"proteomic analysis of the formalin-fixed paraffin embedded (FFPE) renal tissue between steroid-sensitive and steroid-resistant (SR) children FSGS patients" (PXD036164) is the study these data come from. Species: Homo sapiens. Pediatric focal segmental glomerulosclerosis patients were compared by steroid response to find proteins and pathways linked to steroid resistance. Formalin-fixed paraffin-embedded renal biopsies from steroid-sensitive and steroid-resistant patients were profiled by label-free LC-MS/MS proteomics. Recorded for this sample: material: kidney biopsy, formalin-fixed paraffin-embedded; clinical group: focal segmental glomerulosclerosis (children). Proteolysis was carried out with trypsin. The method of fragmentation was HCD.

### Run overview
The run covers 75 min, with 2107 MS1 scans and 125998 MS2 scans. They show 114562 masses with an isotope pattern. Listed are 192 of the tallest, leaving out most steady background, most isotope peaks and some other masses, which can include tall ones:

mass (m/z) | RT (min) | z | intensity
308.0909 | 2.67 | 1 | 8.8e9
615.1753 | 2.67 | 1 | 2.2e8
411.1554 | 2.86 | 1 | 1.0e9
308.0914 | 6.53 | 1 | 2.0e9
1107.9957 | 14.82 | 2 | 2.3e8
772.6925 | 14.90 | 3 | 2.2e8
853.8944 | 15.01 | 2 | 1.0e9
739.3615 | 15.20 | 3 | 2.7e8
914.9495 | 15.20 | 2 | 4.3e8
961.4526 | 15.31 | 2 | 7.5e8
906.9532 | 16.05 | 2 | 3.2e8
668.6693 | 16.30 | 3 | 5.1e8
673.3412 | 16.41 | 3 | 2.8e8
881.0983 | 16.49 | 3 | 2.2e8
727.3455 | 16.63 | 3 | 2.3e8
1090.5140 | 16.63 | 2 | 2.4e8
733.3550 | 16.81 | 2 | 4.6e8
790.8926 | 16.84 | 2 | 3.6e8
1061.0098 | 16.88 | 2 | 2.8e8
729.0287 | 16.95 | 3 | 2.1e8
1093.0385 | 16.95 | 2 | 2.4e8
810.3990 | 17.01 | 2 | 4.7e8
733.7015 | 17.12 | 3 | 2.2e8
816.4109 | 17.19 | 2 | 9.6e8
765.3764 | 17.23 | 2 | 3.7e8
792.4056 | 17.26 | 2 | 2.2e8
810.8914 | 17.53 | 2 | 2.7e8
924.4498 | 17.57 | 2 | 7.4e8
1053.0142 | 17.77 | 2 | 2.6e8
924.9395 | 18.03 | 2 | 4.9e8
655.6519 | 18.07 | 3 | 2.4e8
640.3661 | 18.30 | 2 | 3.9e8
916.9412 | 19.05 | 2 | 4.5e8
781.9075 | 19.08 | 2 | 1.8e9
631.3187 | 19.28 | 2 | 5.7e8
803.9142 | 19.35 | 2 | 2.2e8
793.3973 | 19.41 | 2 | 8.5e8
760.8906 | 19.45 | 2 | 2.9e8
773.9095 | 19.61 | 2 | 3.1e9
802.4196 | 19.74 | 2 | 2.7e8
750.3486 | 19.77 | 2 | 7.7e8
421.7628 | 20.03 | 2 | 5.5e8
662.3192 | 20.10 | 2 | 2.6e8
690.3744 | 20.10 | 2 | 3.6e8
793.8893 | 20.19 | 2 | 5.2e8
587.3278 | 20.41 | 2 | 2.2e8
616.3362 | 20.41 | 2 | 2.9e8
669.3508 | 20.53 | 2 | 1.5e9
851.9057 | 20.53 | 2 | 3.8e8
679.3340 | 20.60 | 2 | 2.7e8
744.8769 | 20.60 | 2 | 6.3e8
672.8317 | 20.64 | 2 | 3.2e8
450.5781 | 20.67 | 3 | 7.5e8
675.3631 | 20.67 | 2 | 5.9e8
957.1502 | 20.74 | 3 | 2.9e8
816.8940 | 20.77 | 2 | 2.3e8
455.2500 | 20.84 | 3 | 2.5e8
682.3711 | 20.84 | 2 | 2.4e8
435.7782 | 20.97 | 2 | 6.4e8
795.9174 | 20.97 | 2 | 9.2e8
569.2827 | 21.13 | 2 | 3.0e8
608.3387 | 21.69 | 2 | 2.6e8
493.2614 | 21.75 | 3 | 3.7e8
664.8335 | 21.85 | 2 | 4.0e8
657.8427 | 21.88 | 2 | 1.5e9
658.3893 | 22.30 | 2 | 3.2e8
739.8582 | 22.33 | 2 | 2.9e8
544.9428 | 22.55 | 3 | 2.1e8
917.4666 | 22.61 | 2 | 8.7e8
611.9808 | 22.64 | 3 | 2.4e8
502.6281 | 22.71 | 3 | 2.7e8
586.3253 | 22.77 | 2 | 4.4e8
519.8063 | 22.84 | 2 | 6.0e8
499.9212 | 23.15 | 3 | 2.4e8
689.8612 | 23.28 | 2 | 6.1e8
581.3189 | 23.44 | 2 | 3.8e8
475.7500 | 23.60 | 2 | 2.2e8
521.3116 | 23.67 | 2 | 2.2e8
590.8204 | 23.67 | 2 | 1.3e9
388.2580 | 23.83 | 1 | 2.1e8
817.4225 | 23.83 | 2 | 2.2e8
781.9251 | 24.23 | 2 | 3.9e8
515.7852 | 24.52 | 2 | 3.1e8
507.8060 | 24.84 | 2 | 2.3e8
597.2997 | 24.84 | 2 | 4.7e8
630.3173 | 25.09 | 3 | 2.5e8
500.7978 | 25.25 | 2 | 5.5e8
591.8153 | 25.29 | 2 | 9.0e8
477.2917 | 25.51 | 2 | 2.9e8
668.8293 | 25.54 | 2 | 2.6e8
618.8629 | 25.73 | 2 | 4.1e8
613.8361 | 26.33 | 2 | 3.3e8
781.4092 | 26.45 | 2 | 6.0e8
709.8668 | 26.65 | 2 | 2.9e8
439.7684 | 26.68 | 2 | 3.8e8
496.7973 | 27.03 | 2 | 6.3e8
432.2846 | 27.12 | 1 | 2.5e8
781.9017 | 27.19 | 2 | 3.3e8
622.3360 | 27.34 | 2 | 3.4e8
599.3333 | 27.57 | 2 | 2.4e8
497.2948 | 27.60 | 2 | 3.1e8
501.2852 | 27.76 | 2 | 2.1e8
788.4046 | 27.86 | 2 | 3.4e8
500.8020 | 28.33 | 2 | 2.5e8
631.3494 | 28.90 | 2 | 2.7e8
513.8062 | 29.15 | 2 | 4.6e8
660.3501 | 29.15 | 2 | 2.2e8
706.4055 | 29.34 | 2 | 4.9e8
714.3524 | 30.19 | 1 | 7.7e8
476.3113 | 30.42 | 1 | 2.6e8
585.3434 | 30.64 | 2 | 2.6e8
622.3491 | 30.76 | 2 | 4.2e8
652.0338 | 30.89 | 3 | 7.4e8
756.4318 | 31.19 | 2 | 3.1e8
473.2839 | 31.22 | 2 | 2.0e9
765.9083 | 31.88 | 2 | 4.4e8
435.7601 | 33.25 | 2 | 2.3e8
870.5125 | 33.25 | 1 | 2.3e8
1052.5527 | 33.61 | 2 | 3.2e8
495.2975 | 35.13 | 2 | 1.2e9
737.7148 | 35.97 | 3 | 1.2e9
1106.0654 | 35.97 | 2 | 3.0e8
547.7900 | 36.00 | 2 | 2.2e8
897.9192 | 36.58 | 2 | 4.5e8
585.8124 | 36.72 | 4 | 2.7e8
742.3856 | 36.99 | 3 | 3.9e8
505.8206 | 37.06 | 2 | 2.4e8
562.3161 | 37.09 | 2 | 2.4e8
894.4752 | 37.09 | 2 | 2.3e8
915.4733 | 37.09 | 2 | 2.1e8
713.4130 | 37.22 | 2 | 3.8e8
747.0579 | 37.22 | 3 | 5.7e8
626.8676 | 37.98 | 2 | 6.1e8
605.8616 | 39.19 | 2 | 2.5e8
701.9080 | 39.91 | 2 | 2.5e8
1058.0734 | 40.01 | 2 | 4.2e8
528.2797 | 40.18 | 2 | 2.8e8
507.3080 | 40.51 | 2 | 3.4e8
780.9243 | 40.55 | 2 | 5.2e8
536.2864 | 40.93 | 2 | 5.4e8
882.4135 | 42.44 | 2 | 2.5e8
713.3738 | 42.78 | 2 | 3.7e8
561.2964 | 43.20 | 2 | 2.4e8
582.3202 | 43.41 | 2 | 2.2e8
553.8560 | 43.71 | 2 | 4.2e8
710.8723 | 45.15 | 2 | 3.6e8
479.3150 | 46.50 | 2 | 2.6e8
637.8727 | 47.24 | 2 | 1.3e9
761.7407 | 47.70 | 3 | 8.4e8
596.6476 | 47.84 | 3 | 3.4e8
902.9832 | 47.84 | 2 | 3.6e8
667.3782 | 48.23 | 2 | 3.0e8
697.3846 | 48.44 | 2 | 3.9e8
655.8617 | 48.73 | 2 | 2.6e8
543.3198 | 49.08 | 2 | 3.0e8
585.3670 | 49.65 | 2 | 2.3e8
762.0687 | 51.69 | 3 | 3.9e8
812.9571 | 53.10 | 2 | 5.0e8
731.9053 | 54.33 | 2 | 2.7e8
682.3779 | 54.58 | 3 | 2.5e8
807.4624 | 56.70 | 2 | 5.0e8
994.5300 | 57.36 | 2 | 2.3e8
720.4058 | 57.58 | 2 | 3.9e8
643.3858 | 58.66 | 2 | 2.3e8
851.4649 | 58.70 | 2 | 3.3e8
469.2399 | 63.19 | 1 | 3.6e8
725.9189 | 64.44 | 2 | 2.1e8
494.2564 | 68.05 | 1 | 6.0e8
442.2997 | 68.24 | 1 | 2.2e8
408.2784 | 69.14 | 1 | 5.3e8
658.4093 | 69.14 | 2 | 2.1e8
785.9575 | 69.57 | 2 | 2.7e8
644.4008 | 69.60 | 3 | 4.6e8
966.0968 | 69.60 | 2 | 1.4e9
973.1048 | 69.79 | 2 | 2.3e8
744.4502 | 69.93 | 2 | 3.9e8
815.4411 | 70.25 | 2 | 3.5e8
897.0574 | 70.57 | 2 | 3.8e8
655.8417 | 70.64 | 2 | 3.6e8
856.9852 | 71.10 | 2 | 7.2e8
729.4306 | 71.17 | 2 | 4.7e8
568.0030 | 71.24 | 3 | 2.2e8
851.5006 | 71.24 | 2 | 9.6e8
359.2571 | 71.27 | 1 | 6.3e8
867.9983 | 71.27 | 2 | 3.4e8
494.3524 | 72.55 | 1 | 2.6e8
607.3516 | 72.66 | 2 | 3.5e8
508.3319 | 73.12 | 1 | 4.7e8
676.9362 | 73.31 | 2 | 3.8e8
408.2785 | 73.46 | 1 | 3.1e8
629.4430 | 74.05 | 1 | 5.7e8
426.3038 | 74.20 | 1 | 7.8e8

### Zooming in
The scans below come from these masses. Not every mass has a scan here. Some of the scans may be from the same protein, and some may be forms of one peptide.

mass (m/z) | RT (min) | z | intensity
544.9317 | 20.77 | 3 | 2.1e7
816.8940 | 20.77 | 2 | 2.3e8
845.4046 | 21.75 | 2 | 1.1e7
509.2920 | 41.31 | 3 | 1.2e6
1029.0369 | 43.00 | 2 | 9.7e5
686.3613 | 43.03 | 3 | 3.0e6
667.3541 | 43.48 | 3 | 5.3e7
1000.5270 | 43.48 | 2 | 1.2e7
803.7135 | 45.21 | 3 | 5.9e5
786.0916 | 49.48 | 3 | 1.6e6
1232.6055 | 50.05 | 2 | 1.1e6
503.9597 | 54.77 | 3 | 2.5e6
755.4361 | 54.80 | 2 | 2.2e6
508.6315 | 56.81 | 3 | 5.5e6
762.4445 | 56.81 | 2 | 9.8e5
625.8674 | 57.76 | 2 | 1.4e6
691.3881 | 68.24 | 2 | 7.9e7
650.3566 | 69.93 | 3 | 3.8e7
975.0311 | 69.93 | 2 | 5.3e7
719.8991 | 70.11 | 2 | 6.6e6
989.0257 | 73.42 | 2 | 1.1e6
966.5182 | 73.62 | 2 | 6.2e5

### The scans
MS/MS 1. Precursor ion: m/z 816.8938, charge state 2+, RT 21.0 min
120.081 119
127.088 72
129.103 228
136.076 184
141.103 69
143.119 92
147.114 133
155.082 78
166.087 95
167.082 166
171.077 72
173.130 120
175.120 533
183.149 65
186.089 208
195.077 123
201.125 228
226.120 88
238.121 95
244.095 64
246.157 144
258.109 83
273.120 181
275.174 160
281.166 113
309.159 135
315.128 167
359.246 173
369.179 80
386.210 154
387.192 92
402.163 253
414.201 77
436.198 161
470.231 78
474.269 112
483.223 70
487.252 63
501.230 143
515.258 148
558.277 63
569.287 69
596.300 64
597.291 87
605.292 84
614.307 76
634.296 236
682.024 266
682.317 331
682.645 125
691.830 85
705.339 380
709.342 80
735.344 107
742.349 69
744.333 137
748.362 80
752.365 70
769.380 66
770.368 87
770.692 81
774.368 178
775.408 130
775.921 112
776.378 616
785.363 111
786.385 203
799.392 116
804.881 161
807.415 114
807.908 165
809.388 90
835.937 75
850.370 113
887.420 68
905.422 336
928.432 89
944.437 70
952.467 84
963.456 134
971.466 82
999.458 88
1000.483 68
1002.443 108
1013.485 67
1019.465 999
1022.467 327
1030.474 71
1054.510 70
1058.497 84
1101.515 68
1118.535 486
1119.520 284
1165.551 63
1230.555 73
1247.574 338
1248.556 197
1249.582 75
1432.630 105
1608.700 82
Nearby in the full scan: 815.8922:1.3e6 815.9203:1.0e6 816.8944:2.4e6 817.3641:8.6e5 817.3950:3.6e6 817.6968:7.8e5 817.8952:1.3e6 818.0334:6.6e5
Match: ISGQEVNEAAC[Carbamidomethyl]DIAR
Posterior probability: 99%
From: Betaine--homocysteine S-methyltransferase 1 (BHMT, Q93088)
Peak identities:
* 173.130 = a2
* 175.120 = y1
* 201.125 = b2
* 246.157 = y2
* 273.120 = int(SGQ)
* 359.246 = y3
* 369.179 = b4-NH3
* 386.210 = b4
* 402.163 = int(SGQE)
* 414.201 = int(GQEV)
* 474.269 = y4
* 487.252 = a5
* 501.230 = y9-H2O^2+
* 515.258 = b5
* 596.300 = b6-H2O
* 597.291 = b6-NH3
* 614.307 = b6
* 634.296 = y5
* 705.339 = y6
* 776.378 = y7
* 887.420 = y8-H2O
* 905.422 = y8
* 928.432 = b9
* 1002.443 = y9-NH3
* 1019.465 = y9
* 1101.515 = y10-NH3
* 1118.535 = y10
* 1230.555 = y11-NH3
* 1247.574 = y11

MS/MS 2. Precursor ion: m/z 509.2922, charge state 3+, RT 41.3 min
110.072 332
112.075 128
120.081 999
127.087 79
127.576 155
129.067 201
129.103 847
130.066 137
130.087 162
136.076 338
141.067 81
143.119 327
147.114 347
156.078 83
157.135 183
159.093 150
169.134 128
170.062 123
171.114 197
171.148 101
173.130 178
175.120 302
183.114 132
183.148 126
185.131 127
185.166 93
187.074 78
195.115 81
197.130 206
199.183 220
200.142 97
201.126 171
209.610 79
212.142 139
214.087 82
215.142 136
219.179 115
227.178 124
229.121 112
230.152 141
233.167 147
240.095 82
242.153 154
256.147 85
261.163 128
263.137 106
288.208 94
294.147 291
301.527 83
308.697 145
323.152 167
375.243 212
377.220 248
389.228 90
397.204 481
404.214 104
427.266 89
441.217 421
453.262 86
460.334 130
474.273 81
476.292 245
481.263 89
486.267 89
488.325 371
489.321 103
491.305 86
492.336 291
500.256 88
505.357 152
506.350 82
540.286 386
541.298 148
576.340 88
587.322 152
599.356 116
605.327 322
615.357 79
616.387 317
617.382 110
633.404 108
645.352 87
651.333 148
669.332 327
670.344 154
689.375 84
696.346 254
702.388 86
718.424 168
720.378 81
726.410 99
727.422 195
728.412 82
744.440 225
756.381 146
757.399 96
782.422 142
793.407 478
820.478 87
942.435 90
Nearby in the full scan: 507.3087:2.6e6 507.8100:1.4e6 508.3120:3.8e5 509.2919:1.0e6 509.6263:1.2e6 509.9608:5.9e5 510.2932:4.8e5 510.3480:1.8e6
Match: KVFLQQLEVFM[Oxidation]K
Posterior probability: 99%
From: Betaine--homocysteine S-methyltransferase 1 (BHMT, Q93088)
Peak identities:
* 120.081 = Imm-F
* 129.103 = y1-H2O
* 130.087 = y1-NH3
* 147.114 = y1
* 230.152 = y2-CH4SO
* 294.147 = y2
* 308.697 = b5^2+
* 375.243 = b3
* 377.220 = y3-CH4SO
* 441.217 = y3
* 460.334 = a4
* 476.292 = y4-CH4SO
* 488.325 = b4
* 540.286 = y4
* 599.356 = b5-NH3
* 616.387 = b5
* 651.333 = y5-H2O
* 669.332 = y5
* 727.422 = b6-NH3
* 744.440 = b6
* 782.422 = y6

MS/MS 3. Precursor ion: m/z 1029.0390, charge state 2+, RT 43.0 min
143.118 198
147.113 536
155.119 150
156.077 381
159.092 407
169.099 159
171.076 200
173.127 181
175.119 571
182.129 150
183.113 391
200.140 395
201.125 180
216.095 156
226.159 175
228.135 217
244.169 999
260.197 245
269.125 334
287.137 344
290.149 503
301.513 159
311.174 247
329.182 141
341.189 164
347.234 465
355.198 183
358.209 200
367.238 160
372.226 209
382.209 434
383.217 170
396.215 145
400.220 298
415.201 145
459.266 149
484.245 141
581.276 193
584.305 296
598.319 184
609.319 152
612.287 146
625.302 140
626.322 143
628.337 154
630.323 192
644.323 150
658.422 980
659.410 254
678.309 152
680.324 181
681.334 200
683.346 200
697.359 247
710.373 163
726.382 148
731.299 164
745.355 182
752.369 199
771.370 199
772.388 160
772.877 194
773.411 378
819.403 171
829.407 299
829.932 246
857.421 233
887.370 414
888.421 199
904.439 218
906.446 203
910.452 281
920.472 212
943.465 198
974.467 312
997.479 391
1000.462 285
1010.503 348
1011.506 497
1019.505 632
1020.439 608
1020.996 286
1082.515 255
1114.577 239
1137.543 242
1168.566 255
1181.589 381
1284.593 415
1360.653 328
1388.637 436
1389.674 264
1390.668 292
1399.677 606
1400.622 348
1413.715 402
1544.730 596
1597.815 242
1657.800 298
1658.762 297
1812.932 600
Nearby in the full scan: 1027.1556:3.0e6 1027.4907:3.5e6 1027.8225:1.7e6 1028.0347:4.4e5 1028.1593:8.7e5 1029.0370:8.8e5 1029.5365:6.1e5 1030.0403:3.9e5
Match: AGASIIGVNC[Carbamidomethyl]H[Carbamidomethyl]FDPTISLK
Posterior probability: 90%
From: Betaine--homocysteine S-methyltransferase 1 (BHMT, Q93088)
Peak identities:
* 147.113 = y1
* 216.095 = int(GAS)
* 260.197 = y2
* 269.125 = b4-H2O
* 287.137 = b4
* 329.182 = int(GASI)
* 347.234 = y3
* 372.226 = a5
* 382.209 = b5-H2O
* 400.220 = b5
* 658.422 = y6
* 772.877 = y13^2+
* 829.407 = y14^2+
* 920.472 = y16-H2O^2+
* 943.465 = b10
* 1114.577 = y9
* 1137.543 = b11
* 1284.593 = b12
* 1388.637 = y11
* 1544.730 = y13

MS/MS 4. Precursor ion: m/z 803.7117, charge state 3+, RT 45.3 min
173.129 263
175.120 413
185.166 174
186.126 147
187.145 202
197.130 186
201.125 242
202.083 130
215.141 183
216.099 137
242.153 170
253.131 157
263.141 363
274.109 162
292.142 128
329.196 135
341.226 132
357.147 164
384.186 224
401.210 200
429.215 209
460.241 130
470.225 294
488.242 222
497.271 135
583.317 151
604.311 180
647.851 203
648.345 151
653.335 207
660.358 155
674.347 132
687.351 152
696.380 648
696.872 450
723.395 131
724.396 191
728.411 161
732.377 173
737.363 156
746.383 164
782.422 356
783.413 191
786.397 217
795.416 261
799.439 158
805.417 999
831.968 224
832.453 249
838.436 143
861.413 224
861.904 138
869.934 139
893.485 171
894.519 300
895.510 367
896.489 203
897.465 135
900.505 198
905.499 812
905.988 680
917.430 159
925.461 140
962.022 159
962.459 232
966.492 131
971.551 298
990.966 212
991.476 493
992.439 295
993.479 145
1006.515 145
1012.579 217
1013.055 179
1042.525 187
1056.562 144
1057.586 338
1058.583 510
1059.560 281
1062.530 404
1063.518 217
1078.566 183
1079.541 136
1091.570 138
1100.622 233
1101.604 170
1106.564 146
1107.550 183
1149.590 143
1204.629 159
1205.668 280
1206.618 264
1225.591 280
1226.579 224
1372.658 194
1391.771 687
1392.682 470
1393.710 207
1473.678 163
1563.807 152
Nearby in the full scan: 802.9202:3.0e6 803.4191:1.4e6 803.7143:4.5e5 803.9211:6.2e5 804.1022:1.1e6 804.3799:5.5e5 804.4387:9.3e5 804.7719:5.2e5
Match: AGSNVMQTFTFYASEDKLEN[Deamidated]R
Posterior probability: 80%
Runners-up: something else 20%
From: Betaine--homocysteine S-methyltransferase 1 (BHMT, Q93088), if the peptide is right
Peak identities:
* 175.120 = y1
* 216.099 = b3
* 429.215 = b5
* 660.358 = y5
* 737.363 = y12^2+
* 861.413 = y14^2+
* 990.966 = y16^2+
* 991.476 = y8
* 1062.530 = y9
* 1225.591 = y10
* 1372.658 = y11
* 1473.678 = y12

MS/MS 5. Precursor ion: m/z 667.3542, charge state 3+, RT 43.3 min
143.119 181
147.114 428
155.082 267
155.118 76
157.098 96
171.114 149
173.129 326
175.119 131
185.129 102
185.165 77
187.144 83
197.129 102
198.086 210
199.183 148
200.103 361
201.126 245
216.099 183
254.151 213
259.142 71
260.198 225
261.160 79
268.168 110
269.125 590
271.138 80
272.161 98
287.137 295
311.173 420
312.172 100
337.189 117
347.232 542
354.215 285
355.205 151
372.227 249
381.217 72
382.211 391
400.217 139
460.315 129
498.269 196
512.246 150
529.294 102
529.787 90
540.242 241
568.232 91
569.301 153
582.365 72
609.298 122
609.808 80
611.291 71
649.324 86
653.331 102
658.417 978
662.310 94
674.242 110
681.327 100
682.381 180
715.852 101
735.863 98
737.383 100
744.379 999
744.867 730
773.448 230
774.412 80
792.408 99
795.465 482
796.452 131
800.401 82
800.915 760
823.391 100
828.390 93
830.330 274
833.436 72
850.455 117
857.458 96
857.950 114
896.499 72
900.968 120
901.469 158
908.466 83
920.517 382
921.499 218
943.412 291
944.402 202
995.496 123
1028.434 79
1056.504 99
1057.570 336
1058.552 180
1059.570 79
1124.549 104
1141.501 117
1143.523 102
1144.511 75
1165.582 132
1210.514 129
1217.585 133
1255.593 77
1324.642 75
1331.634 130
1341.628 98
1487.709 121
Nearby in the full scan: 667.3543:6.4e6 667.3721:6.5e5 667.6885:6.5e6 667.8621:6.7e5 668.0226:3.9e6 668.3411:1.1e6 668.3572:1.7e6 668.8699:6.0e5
Compared with scan 3, this peptide measures about 57.02 Da lighter. The peaks in common include scan 3's b4, b5, y1, y2, y3 and y6. Moved by the same mass, divided by the ion's charge: that scan's y9 to 1057.570, y11 to 1331.634, y13 to 1487.709, y13^2+ to 744.379.
Match: AGASIIGVNC[Carbamidomethyl]HFDPTISLK
Posterior probability: 99%
From: Betaine--homocysteine S-methyltransferase 1 (BHMT, Q93088)
Peak identities:
* 143.119 = int(IG-CO)
* 147.114 = y1
* 157.098 = int(GV)
* 171.114 = int(IG)
* 173.129 = int(SI-CO)
* 200.103 = b3
* 201.126 = int(SI)
* 216.099 = int(GAS)
* 254.151 = int(ASI-H2O)
* 259.142 = a4
* 260.198 = y2
* 269.125 = b4-H2O
* 272.161 = int(ASI)
* 287.137 = b4
* 347.232 = y3
* 372.227 = a5
* 382.211 = b5-H2O
* 400.217 = b5
* 460.315 = y4
* 529.294 = y9^2+
* 609.298 = y10^2+
* 658.417 = y6
* 715.852 = y12^2+
* 735.863 = y13-NH3^2+
* 744.379 = y13^2+
* 773.448 = y7
* 792.408 = y14-NH3^2+
* 800.915 = y14^2+
* 857.458 = y15^2+
* 900.968 = y16^2+
* 901.469 = y16^2+ M+1
* 920.517 = y8
* 1057.570 = y9
* 1217.585 = y10
* 1331.634 = y11
* 1487.709 = y13

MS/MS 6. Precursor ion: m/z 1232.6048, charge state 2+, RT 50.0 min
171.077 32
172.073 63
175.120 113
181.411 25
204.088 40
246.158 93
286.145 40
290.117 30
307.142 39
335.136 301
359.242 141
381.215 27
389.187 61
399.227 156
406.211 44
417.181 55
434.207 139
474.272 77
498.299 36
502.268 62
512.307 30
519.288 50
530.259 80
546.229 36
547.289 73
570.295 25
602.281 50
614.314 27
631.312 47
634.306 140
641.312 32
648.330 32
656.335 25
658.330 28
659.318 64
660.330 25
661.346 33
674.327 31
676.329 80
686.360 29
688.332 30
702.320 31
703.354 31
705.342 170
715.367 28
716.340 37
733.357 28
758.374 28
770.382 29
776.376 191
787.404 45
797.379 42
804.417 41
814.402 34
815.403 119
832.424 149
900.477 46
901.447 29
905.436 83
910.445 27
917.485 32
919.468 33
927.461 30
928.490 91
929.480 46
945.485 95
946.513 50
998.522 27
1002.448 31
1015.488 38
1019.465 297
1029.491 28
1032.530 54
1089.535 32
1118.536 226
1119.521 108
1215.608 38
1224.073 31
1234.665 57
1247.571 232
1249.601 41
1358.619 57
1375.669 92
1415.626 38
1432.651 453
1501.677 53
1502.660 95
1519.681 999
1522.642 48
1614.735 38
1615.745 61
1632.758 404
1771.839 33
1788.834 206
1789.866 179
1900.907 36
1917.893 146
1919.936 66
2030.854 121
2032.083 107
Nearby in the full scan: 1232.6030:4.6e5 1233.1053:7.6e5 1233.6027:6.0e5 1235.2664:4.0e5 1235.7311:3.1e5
Compared with scan 1, the neutral mass is about 831.42 Da heavier. Recurring here: that scan's y3, y4, y5, y6, y7, y9, y10 and y11. Moved by the same mass: scan 1's b2 to 1032.530 (b9 here).
Match: GNYVLEK[Formyl]ISGQEVNEAAC[Carbamidomethyl]DIAR
Posterior probability: 90%
From: Betaine--homocysteine S-methyltransferase 1 (BHMT, Q93088)
Peak identities:
* 172.073 = b2
* 175.120 = y1
* 246.158 = y2
* 307.142 = a3
* 335.136 = b3
* 359.242 = y3
* 381.215 = int(LEK[Formyl]-H2O)
* 399.227 = int(LEK[Formyl])
* 406.211 = a4
* 417.181 = b4-NH3
* 434.207 = b4
* 474.272 = y4
* 512.307 = int(LEK[Formyl]I)
* 530.259 = b5-NH3
* 547.289 = b5
* 634.306 = y5
* 658.330 = b6-H2O
* 676.329 = b6
* 705.342 = y6
* 758.374 = y7-H2O
* 776.376 = y7
* 814.402 = b7-H2O
* 815.403 = b7-NH3
* 832.424 = b7
* 928.490 = b8-NH3
* 1002.448 = y9-NH3
* 1019.465 = y9
* 1032.530 = b9
* 1118.536 = y10
* 1224.073 = prec-NH3^2+
* 1247.571 = y11
* 1358.619 = y12-NH3
* 1415.626 = y13-NH3
* 1432.651 = y13
* 1501.677 = y14-H2O
* 1502.660 = y14-NH3
* 1519.681 = y14
* 1614.735 = y15-H2O
* 1615.745 = y15-NH3
* 1632.758 = y15
* 1771.839 = y16-NH3
* 1788.834 = y16
* 1900.907 = y17-NH3
* 1917.893 = y17

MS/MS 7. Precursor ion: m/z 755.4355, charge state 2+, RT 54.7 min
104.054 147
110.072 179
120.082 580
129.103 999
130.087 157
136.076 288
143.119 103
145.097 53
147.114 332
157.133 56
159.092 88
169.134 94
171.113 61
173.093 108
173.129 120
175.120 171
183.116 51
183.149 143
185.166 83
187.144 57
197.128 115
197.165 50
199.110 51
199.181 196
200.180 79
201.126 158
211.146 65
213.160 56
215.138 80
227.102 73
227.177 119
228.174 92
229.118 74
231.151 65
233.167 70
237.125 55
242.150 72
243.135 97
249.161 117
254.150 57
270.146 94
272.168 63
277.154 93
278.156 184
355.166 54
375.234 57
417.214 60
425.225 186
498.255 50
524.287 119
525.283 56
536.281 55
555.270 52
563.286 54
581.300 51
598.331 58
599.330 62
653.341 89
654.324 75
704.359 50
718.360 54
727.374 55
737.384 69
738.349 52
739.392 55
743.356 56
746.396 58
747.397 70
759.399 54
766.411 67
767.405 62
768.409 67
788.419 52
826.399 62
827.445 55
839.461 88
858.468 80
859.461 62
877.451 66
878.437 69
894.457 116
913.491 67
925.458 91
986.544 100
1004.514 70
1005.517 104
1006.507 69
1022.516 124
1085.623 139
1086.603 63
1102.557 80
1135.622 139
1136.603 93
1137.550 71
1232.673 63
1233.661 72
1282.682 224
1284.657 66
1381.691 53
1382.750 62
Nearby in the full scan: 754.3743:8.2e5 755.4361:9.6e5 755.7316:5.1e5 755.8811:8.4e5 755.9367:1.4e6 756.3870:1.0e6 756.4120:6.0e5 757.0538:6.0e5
Compared with scan 2, the neutral mass is about 16.00 Da lighter. Recurring here: scan 2's b3 and y1. Moved by the same mass: scan 2's y2 to 278.156, y3 to 425.225, y4 to 524.287, y5 to 653.341, y6 to 766.411.
Match: KVFLQQLEVFMK
Posterior probability: 99%
From: Betaine--homocysteine S-methyltransferase 1 (BHMT, Q93088)
Peak identities:
* 104.054 = Imm-M
* 120.082 = Imm-F
* 129.103 = y1-H2O
* 130.087 = y1-NH3
* 147.114 = y1
* 211.146 = b2-NH3
* 228.174 = b2
* 278.156 = y2
* 375.234 = b3
* 425.225 = y3
* 524.287 = y4
* 653.341 = y5
* 766.411 = y6
* 877.451 = y7-NH3
* 1004.514 = y8-H2O
* 1005.517 = y8-NH3
* 1022.516 = y8
* 1085.623 = b9
* 1135.622 = y9
* 1282.682 = y10

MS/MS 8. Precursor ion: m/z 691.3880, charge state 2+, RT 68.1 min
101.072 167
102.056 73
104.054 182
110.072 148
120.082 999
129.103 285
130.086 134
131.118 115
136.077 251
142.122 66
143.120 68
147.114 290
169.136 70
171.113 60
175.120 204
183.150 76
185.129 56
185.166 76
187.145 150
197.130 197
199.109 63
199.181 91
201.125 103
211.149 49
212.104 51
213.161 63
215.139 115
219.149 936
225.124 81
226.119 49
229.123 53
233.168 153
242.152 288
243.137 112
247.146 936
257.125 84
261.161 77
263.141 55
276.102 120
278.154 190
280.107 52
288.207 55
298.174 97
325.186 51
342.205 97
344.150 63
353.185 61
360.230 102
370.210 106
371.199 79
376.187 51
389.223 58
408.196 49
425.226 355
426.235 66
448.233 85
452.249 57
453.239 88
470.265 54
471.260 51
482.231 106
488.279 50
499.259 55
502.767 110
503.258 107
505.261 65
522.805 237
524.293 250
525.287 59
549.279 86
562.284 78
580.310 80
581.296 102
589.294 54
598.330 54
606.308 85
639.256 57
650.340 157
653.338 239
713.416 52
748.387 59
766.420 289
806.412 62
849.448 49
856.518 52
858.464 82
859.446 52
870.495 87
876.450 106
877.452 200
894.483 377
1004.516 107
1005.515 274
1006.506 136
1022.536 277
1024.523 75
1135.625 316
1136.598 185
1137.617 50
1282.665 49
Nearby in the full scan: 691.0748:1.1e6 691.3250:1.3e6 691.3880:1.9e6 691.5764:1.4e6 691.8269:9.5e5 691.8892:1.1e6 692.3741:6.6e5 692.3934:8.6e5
Against scan 7, the neutral mass is about 128.10 Da lighter. Recurring here: that scan's y1, y2, y3, y4, y5, y6, y8 and y9. Shifted by that mass: that scan's b3 to 247.146 (b2 here).
Match: VFLQQLEVFMK
Posterior probability: 99%
From: Betaine--homocysteine S-methyltransferase 1 (BHMT, Q93088)
Peak identities:
* 101.072 = Imm-Q
* 102.056 = Imm-E
* 104.054 = Imm-M
* 120.082 = Imm-F
* 129.103 = y1-H2O
* 130.086 = y1-NH3
* 147.114 = y1
* 215.139 = int(LE-CO)
* 219.149 = a2
* 225.124 = int(LE-H2O)
* 233.168 = int(FL-CO)
* 242.152 = int(LQ)
* 243.137 = int(LE)
* 247.146 = b2
* 257.125 = int(QQ)
* 261.161 = int(FL)
* 278.154 = y2
* 342.205 = int(LEV)
* 360.230 = b3
* 370.210 = int(LQQ)
* 376.187 = int(EVF)
* 389.223 = int(FLQ)
* 408.196 = y3-NH3
* 425.226 = y3
* 470.265 = int(QLEV)
* 471.260 = b4-NH3
* 502.767 = y8-H2O^2+
* 503.258 = y8-NH3^2+
* 524.293 = y4
* 598.330 = b5-H2O
* 653.338 = y5
* 766.420 = y6
* 877.452 = y7-NH3
* 894.483 = y7
* 1004.516 = y8-H2O
* 1005.515 = y8-NH3
* 1022.536 = y8
* 1135.625 = y9

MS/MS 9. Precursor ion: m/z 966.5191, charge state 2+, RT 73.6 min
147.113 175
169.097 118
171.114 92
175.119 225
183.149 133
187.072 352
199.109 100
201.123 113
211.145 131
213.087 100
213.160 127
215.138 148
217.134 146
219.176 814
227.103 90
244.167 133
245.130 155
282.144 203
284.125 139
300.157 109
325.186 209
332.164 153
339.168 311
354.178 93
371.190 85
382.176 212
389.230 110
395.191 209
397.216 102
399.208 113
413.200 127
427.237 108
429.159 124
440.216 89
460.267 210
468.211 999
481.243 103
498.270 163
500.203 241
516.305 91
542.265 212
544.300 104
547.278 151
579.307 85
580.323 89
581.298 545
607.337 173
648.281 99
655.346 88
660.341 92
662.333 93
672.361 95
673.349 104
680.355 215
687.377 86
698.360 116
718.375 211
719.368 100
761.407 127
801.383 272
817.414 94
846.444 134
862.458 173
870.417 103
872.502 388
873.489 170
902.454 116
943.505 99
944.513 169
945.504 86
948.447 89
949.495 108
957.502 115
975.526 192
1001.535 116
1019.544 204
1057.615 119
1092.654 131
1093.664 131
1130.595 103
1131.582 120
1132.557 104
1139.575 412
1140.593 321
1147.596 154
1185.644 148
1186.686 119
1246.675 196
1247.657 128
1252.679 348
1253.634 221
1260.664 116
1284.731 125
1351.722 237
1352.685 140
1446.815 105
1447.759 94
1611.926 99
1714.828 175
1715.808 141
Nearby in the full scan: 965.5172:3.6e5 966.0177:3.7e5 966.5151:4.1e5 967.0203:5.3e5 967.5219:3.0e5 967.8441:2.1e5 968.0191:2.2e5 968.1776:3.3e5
Match: LN[Ammonia-loss]AGEIVIGDGGFVFALEK
Posterior probability: 70%
Runners-up: something else 30%
From: Betaine--homocysteine S-methyltransferase 1 (BHMT, Q93088), if the peptide is right
Peak identities:
* 147.113 = y1
* 282.144 = b3
* 300.157 = int(GEI)
* 339.168 = b4
* 371.190 = int(AGEI)
* 440.216 = a5
* 460.267 = y4
* 468.211 = b5
* 581.298 = b6
* 607.337 = y5
* 680.355 = b7
* 817.414 = y16-NH3^2+
* 957.502 = prec-H2O^2+
* 1139.575 = y11
* 1252.679 = y12
* 1351.722 = y13
* 1446.815 = y14-H2O
* 1447.759 = y14-NH3

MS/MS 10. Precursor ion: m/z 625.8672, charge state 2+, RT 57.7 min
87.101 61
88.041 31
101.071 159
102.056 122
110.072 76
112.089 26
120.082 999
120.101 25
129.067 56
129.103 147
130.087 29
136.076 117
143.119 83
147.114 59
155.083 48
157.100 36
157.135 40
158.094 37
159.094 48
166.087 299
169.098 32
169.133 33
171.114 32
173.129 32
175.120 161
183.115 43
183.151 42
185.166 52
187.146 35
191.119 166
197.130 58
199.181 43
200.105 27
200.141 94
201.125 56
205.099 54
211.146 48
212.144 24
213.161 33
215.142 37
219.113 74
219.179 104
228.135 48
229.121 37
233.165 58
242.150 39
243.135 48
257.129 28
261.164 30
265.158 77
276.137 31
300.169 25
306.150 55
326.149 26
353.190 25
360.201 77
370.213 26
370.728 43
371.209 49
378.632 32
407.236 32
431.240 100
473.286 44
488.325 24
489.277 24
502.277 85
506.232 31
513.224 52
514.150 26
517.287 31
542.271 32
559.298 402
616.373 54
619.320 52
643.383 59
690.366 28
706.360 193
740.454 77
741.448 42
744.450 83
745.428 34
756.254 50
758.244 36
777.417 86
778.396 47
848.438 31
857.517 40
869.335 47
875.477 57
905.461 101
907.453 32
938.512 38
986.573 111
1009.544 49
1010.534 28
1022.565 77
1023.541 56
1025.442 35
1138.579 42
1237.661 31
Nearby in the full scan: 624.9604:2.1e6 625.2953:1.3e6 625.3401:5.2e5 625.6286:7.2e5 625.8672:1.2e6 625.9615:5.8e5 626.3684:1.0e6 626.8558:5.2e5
Relative to scan 7, this peptide measures about 259.14 Da lighter. Moved by the same mass: scan 7's y3 to 166.087 (y1 here), y4 to 265.158 (y2 here), y10 to 1023.541 (y8 here).
Match: KVFLQQLEVF
Posterior probability: 80%
Runners-up: something else 20%
From: Betaine--homocysteine S-methyltransferase 1 (BHMT, Q93088), if the peptide is right
Peak identities:
* 101.071 = Imm-Q
* 102.056 = Imm-E
* 120.082 = Imm-F
* 166.087 = y1
* 211.146 = b2-NH3
* 265.158 = y2
* 370.213 = int(LQQ)
* 488.325 = b4
* 489.277 = y4-H2O
* 616.373 = b5
* 744.450 = b6
* 857.517 = b7
* 986.573 = b8
* 1023.541 = y8

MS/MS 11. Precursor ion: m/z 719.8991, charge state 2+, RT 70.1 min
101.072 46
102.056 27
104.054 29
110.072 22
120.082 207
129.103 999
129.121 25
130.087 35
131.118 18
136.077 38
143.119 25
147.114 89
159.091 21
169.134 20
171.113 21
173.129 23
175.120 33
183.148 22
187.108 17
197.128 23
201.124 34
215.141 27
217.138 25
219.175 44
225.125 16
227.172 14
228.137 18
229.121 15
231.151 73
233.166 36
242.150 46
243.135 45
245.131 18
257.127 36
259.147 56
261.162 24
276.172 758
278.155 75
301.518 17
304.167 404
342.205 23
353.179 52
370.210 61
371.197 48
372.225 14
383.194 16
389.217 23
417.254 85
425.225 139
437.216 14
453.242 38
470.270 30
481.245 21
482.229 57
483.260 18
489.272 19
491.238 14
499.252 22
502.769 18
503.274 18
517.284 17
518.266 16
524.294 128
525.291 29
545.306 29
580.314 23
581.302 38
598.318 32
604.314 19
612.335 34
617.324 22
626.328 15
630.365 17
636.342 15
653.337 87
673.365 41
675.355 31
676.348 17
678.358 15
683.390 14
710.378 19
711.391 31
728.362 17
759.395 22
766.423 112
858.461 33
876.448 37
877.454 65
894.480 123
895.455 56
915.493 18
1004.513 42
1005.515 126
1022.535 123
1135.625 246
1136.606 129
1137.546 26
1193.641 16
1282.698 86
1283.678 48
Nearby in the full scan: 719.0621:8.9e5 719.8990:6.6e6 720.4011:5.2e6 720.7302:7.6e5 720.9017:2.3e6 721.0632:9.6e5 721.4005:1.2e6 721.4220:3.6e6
Relative to scan 8, this peptide measures about 57.02 Da heavier. The peaks in common include that scan's y2, y3, y4, y5, y6, y7, y8 and y9. Moved by the same mass: scan 8's b2 to 304.167, b3 to 417.254.
Match: [Carbamidomethyl]-VFLQQLEVFMK
Posterior probability: 85%
Runners-up: something else 15%
From: Betaine--homocysteine S-methyltransferase 1 (BHMT, Q93088)
Peak identities:
* 101.072 = Imm-Q
* 102.056 = Imm-E
* 104.054 = Imm-M
* 120.082 = Imm-F
* 129.103 = a1
* 130.087 = y1-NH3
* 147.114 = y1
* 201.124 = int(EV-CO)
* 215.141 = int(LE-CO)
* 225.125 = int(LE-H2O)
* 229.121 = int(EV)
* 233.166 = int(FL-CO)
* 242.150 = int(LQ)
* 243.135 = int(LE)
* 257.127 = int(QQ)
* 261.162 = int(FL)
* 276.172 = a2
* 278.155 = y2
* 304.167 = b2
* 342.205 = int(LEV)
* 370.210 = int(LQQ)
* 371.197 = int(QLE)
* 417.254 = b3
* 425.225 = y3
* 489.272 = int(LEVF)
* 499.252 = int(QQLE)
* 502.769 = y8-H2O^2+
* 503.274 = y8-H2O^2+ M+1
* 517.284 = int(FLQQ)
* 524.294 = y4
* 545.306 = b4
* 653.337 = y5
* 673.365 = b5
* 711.391 = prec-NH3^2+
* 766.423 = y6
* 877.454 = y7-NH3
* 894.480 = y7
* 915.493 = b7
* 1005.515 = y8-NH3
* 1022.535 = y8
* 1135.625 = y9
* 1282.698 = y10

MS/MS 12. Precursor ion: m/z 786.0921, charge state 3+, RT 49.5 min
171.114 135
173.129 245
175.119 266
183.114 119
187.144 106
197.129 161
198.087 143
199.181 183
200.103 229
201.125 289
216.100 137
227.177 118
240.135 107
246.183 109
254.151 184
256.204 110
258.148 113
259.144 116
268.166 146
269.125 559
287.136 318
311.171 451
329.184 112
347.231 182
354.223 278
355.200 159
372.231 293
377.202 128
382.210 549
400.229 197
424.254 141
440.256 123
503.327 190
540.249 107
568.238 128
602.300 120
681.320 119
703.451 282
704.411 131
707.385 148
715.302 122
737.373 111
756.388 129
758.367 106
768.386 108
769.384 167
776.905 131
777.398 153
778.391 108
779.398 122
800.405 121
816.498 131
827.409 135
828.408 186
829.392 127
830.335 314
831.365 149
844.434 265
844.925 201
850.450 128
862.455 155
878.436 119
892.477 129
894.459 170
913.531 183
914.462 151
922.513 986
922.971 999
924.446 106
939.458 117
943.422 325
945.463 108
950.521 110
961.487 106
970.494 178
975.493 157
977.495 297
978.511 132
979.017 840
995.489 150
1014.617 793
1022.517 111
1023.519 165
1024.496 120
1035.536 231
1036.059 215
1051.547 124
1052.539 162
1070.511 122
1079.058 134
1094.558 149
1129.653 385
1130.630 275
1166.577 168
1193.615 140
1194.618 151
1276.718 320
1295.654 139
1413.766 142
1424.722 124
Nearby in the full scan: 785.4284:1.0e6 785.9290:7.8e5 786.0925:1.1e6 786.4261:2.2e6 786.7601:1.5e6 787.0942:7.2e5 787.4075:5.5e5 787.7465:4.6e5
Compared with scan 3, the neutral mass is about 299.19 Da heavier. Recurring here: that scan's b4. Moved by the same mass, divided by the ion's charge: that scan's y9 to 1413.766 (y12 here), y14^2+ to 979.017 (y17^2+ here).
Match: AGASIIGVNC[Carbamidomethyl]HFDPTISLK[Formyl]TVK
Posterior probability: 85%
Runners-up: something else 15%
From: Betaine--homocysteine S-methyltransferase 1 (BHMT, Q93088)
Peak identities:
* 198.087 = int(GAS-H2O)
* 200.103 = b3
* 216.100 = int(GAS)
* 246.183 = y2
* 269.125 = b4-H2O
* 287.136 = b4
* 329.184 = int(GASI)
* 347.231 = y3
* 382.210 = b5-H2O
* 503.327 = y4
* 707.385 = y12^2+
* 778.391 = y13-H2O^2+
* 827.409 = b16^2+
* 844.434 = y14^2+
* 970.494 = y17-NH3^2+
* 979.017 = y17^2+
* 1014.617 = y9
* 1035.536 = y18^2+
* 1079.058 = y19^2+
* 1129.653 = y10
* 1276.718 = y11
* 1413.766 = y12

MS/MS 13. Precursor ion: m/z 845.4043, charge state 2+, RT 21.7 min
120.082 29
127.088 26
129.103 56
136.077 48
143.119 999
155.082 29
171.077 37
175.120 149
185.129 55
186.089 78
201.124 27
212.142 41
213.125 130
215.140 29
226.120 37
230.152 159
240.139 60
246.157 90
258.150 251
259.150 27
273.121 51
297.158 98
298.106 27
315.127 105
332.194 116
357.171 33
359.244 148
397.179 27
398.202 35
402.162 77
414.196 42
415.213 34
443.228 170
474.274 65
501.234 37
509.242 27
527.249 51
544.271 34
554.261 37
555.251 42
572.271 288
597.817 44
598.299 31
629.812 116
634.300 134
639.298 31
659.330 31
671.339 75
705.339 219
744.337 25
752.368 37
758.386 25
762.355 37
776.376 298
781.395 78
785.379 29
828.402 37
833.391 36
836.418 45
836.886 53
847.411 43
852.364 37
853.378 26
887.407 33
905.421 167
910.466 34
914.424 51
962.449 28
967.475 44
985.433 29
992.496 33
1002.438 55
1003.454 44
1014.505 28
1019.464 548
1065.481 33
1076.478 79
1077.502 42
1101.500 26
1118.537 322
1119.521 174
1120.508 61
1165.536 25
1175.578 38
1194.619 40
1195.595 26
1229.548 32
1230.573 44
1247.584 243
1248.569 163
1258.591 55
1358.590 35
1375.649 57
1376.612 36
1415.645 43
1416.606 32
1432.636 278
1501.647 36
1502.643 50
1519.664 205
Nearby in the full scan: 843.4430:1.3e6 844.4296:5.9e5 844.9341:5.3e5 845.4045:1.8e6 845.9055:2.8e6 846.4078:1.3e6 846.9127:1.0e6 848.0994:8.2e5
Compared with scan 1, the neutral mass is about 57.02 Da heavier. The peaks in common include that scan's y4, y5, y6, y7, y8, y9, y10 and y11. Moved by the same mass: scan 1's b2 to 258.150, b4 to 443.228, b5 to 572.271, b6 to 671.339.
Match: [Carbamidomethyl]-ISGQEVNEAAC[Carbamidomethyl]DIAR
Posterior probability: 80%
Runners-up: something else 20%
From: Betaine--homocysteine S-methyltransferase 1 (BHMT, Q93088), if the peptide is right
Peak identities:
* 143.119 = a1
* 175.120 = y1
* 185.129 = int(IA)
* 186.089 = int(GQ)
* 230.152 = a2
* 240.139 = b2-H2O
* 246.157 = y2
* 258.150 = b2
* 273.121 = int(SGQ)
* 297.158 = b3-H2O
* 359.244 = y3
* 402.162 = int(SGQE)
* 443.228 = b4
* 474.274 = y4
* 501.234 = y9-H2O^2+
* 554.261 = b5-H2O
* 555.251 = b5-NH3
* 572.271 = b5
* 634.300 = y5
* 671.339 = b6
* 705.339 = y6
* 776.376 = y7
* 785.379 = b7
* 836.886 = prec-NH3^2+
* 887.407 = y8-H2O
* 905.421 = y8
* 914.424 = b8
* 1002.438 = y9-NH3
* 1019.464 = y9
* 1101.500 = y10-NH3
* 1118.537 = y10
* 1229.548 = y11-H2O
* 1247.584 = y11
* 1358.590 = y12-NH3
* 1375.649 = y12
* 1415.645 = y13-NH3
* 1432.636 = y13
* 1502.643 = y14-NH3
* 1519.664 = y14

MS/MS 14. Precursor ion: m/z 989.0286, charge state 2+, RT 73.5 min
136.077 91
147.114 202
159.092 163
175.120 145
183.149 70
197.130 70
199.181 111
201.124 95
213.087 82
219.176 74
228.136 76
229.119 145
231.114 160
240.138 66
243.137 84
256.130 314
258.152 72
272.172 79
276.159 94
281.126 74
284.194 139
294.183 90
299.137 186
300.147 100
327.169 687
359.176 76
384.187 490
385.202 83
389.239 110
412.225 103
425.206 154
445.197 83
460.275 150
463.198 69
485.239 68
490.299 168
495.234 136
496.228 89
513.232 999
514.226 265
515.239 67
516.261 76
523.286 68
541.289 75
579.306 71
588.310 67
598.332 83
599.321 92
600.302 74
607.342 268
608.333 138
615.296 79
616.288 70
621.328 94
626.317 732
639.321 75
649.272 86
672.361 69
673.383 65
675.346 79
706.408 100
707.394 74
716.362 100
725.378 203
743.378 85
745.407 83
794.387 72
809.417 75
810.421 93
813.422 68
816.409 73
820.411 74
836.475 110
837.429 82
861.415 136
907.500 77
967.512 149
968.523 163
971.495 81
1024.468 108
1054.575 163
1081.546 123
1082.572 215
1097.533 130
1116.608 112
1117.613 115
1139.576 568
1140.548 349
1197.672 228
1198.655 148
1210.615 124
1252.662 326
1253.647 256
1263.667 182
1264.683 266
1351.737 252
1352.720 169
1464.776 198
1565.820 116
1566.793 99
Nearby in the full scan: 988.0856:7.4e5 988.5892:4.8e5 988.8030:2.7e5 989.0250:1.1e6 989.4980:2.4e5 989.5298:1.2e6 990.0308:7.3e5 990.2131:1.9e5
Match: [Formyl]-LNAGEIVIGDGGFVFALEK
Posterior probability: 90%
From: Betaine--homocysteine S-methyltransferase 1 (BHMT, Q93088)
Peak identities:
* 147.114 = y1
* 228.136 = a2
* 256.130 = b2
* 276.159 = y2
* 327.169 = b3
* 384.187 = b4
* 389.239 = y3
* 460.275 = y4
* 485.239 = a5
* 513.232 = b5
* 607.342 = y5
* 626.317 = b6
* 706.408 = y6
* 725.378 = b7
* 967.512 = y9
* 968.523 = y9 M+1
* 1082.572 = y10
* 1139.576 = y11
* 1252.662 = y12
* 1351.737 = y13

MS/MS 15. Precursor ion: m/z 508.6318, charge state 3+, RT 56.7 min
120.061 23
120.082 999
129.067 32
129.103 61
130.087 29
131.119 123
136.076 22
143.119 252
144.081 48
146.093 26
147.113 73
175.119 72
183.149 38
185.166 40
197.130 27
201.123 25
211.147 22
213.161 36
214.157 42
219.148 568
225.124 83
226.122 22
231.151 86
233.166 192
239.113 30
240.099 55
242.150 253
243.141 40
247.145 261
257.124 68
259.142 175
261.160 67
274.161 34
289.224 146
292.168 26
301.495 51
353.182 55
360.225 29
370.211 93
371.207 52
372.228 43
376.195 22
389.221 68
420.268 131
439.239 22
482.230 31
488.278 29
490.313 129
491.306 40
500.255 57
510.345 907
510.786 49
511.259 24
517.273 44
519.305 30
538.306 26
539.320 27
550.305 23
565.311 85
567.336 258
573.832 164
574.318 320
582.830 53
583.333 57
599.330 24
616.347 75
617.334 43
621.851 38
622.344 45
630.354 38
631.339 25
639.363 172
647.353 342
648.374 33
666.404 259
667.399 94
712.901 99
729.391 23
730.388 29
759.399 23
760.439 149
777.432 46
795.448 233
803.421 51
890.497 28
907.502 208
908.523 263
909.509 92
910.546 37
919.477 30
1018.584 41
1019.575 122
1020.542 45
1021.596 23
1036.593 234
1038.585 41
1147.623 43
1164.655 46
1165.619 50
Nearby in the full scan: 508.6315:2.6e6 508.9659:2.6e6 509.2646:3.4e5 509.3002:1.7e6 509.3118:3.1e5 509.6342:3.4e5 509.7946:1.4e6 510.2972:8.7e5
Against scan 8, this peptide measures about 142.11 Da heavier. Shared peaks include that scan's b2, b3 and y1. Shifted by that mass: scan 8's y2 to 420.268 (y3 here), y3 to 567.336 (y4 here), y4 to 666.404 (y5 here), y5 to 795.448 (y6 here), y6 to 908.523 (y7 here).
Match: VFLQQLEVFMK[Methyl]K
Posterior probability: 90%
From: Betaine--homocysteine S-methyltransferase 1 (BHMT, Q93088)
Peak identities:
* 120.082 = Imm-F
* 129.103 = y1-H2O
* 130.087 = y1-NH3
* 147.113 = y1
* 214.157 = int(LQ-CO)
* 219.148 = a2
* 233.166 = int(FL-CO)
* 242.150 = int(LQ)
* 247.145 = b2
* 257.124 = int(QQ)
* 261.160 = int(FL)
* 274.161 = int(MK[Methyl])
* 289.224 = y2
* 360.225 = b3
* 370.211 = int(LQQ)
* 389.221 = y6-H2O^2+
* 420.268 = y3
* 488.278 = b4
* 550.305 = y4-NH3
* 567.336 = y4
* 574.318 = y9-NH3^2+
* 582.830 = y9^2+
* 583.333 = y9^2+ M+1
* 599.330 = b5-NH3
* 616.347 = b5
* 630.354 = y10-H2O^2+
* 639.363 = y10^2+
* 666.404 = y5
* 712.901 = y11^2+
* 777.432 = y6-H2O
* 795.448 = y6
* 908.523 = y7
* 1018.584 = y8-H2O
* 1019.575 = y8-NH3
* 1036.593 = y8
* 1147.623 = y9-NH3
* 1164.655 = y9

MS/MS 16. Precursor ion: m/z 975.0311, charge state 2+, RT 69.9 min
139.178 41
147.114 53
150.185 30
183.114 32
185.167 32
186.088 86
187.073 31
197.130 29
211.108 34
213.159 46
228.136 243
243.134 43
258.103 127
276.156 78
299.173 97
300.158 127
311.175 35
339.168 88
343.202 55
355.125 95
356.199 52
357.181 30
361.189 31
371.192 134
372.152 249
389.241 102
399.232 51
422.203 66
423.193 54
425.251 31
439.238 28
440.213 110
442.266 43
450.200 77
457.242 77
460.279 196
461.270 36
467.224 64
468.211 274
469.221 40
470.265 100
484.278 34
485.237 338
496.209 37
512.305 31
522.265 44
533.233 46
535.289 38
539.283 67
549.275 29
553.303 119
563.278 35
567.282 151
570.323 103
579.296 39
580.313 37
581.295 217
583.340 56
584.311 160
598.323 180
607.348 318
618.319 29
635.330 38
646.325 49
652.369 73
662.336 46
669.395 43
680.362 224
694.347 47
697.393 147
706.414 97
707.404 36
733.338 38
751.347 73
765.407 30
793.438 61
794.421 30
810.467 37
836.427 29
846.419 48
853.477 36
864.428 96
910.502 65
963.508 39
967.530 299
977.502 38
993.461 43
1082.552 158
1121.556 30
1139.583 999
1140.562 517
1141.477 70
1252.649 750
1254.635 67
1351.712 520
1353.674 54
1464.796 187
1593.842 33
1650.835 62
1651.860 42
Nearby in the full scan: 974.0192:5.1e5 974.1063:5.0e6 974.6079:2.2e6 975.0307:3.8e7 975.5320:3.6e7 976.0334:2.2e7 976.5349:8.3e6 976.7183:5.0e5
Compared with scan 14, the neutral mass is about 27.99 Da lighter. Shared peaks include scan 14's y4, y5, y6, y9, y10, y11, y12 and y13. Shifted by that mass: that scan's b2 to 228.136, b3 to 299.173, b4 to 356.199, b5 to 485.237, b6 to 598.323.
Match: LNAGEIVIGDGGFVFALEK
Posterior probability: 98%
From: Betaine--homocysteine S-methyltransferase 1 (BHMT, Q93088)
Peak identities:
* 147.114 = y1
* 185.167 = int(IV-CO)
* 186.088 = int(NA)
* 187.073 = int(GE)
* 211.108 = b2-NH3
* 213.159 = int(IV)
* 228.136 = b2
* 243.134 = int(EI)
* 276.156 = y2
* 299.173 = b3
* 300.158 = int(GEI)
* 339.168 = b4-NH3
* 356.199 = b4
* 361.189 = int(GGFV)
* 371.192 = int(AGEI)
* 372.152 = int(NAGE)
* 389.241 = y3
* 442.266 = y4-H2O
* 457.242 = a5
* 460.279 = y4
* 467.224 = b5-H2O
* 468.211 = b5-NH3
* 485.237 = b5
* 570.323 = a6
* 580.313 = b6-H2O
* 581.295 = b6-NH3
* 598.323 = b6
* 607.348 = y5
* 618.319 = y12-NH3^2+
* 669.395 = a7
* 680.362 = b7-NH3
* 697.393 = b7
* 706.414 = y6
* 793.438 = b8-NH3
* 810.467 = b8
* 853.477 = y7
* 910.502 = y8
* 967.530 = y9
* 1082.552 = y10
* 1121.556 = y11-H2O
* 1139.583 = y11
* 1252.649 = y12
* 1351.712 = y13
* 1464.796 = y14
* 1593.842 = y15

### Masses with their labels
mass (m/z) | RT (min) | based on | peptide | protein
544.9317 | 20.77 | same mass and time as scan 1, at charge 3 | ISGQEVNEAAC[Carbamidomethyl]DIAR | BHMT
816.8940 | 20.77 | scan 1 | ISGQEVNEAAC[Carbamidomethyl]DIAR | BHMT
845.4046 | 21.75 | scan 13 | [Carbamidomethyl]-ISGQEVNEAAC[Carbamidomethyl]DIAR (uncertain) | BHMT, if the peptide is right
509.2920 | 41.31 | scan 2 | KVFLQQLEVFM[Oxidation]K | BHMT
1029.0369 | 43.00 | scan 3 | AGASIIGVNC[Carbamidomethyl]H[Carbamidomethyl]FDPTISLK | BHMT
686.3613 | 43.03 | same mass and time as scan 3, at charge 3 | AGASIIGVNC[Carbamidomethyl]H[Carbamidomethyl]FDPTISLK | BHMT
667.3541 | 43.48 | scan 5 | AGASIIGVNC[Carbamidomethyl]HFDPTISLK | BHMT
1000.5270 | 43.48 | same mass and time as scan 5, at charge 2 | AGASIIGVNC[Carbamidomethyl]HFDPTISLK | BHMT
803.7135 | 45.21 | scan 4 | AGSNVMQTFTFYASEDKLEN[Deamidated]R (uncertain) | BHMT, if the peptide is right
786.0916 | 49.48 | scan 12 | AGASIIGVNC[Carbamidomethyl]HFDPTISLK[Formyl]TVK | BHMT
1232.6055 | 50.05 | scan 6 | GNYVLEK[Formyl]ISGQEVNEAAC[Carbamidomethyl]DIAR | BHMT
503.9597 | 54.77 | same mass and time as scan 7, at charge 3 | KVFLQQLEVFMK | BHMT
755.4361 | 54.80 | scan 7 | KVFLQQLEVFMK | BHMT
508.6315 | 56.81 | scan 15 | VFLQQLEVFMK[Methyl]K | BHMT
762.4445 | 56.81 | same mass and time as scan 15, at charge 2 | VFLQQLEVFMK[Methyl]K | BHMT
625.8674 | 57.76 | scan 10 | KVFLQQLEVF (uncertain) | BHMT, if the peptide is right
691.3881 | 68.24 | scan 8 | VFLQQLEVFMK | BHMT
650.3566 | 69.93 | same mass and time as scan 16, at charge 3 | LNAGEIVIGDGGFVFALEK | BHMT
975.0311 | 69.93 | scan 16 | LNAGEIVIGDGGFVFALEK | BHMT
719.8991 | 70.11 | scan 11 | [Carbamidomethyl]-VFLQQLEVFMK | BHMT
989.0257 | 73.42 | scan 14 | [Formyl]-LNAGEIVIGDGGFVFALEK | BHMT
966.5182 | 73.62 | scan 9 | LN[Ammonia-loss]AGEIVIGDGGFVFALEK (uncertain) | BHMT, if the peptide is right

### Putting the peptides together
- Scans 1, 2, 3, 5, 6, 7, 8, 11, 12, 14, 15 and 16: 8 peptides of Betaine--homocysteine S-methyltransferase 1 (BHMT, Q93088). These scans cover residues 17-35, 87-108, 139-151 and 208-229 of its 406 residues. Scans 4, 9, 10 and 13 may belong here too.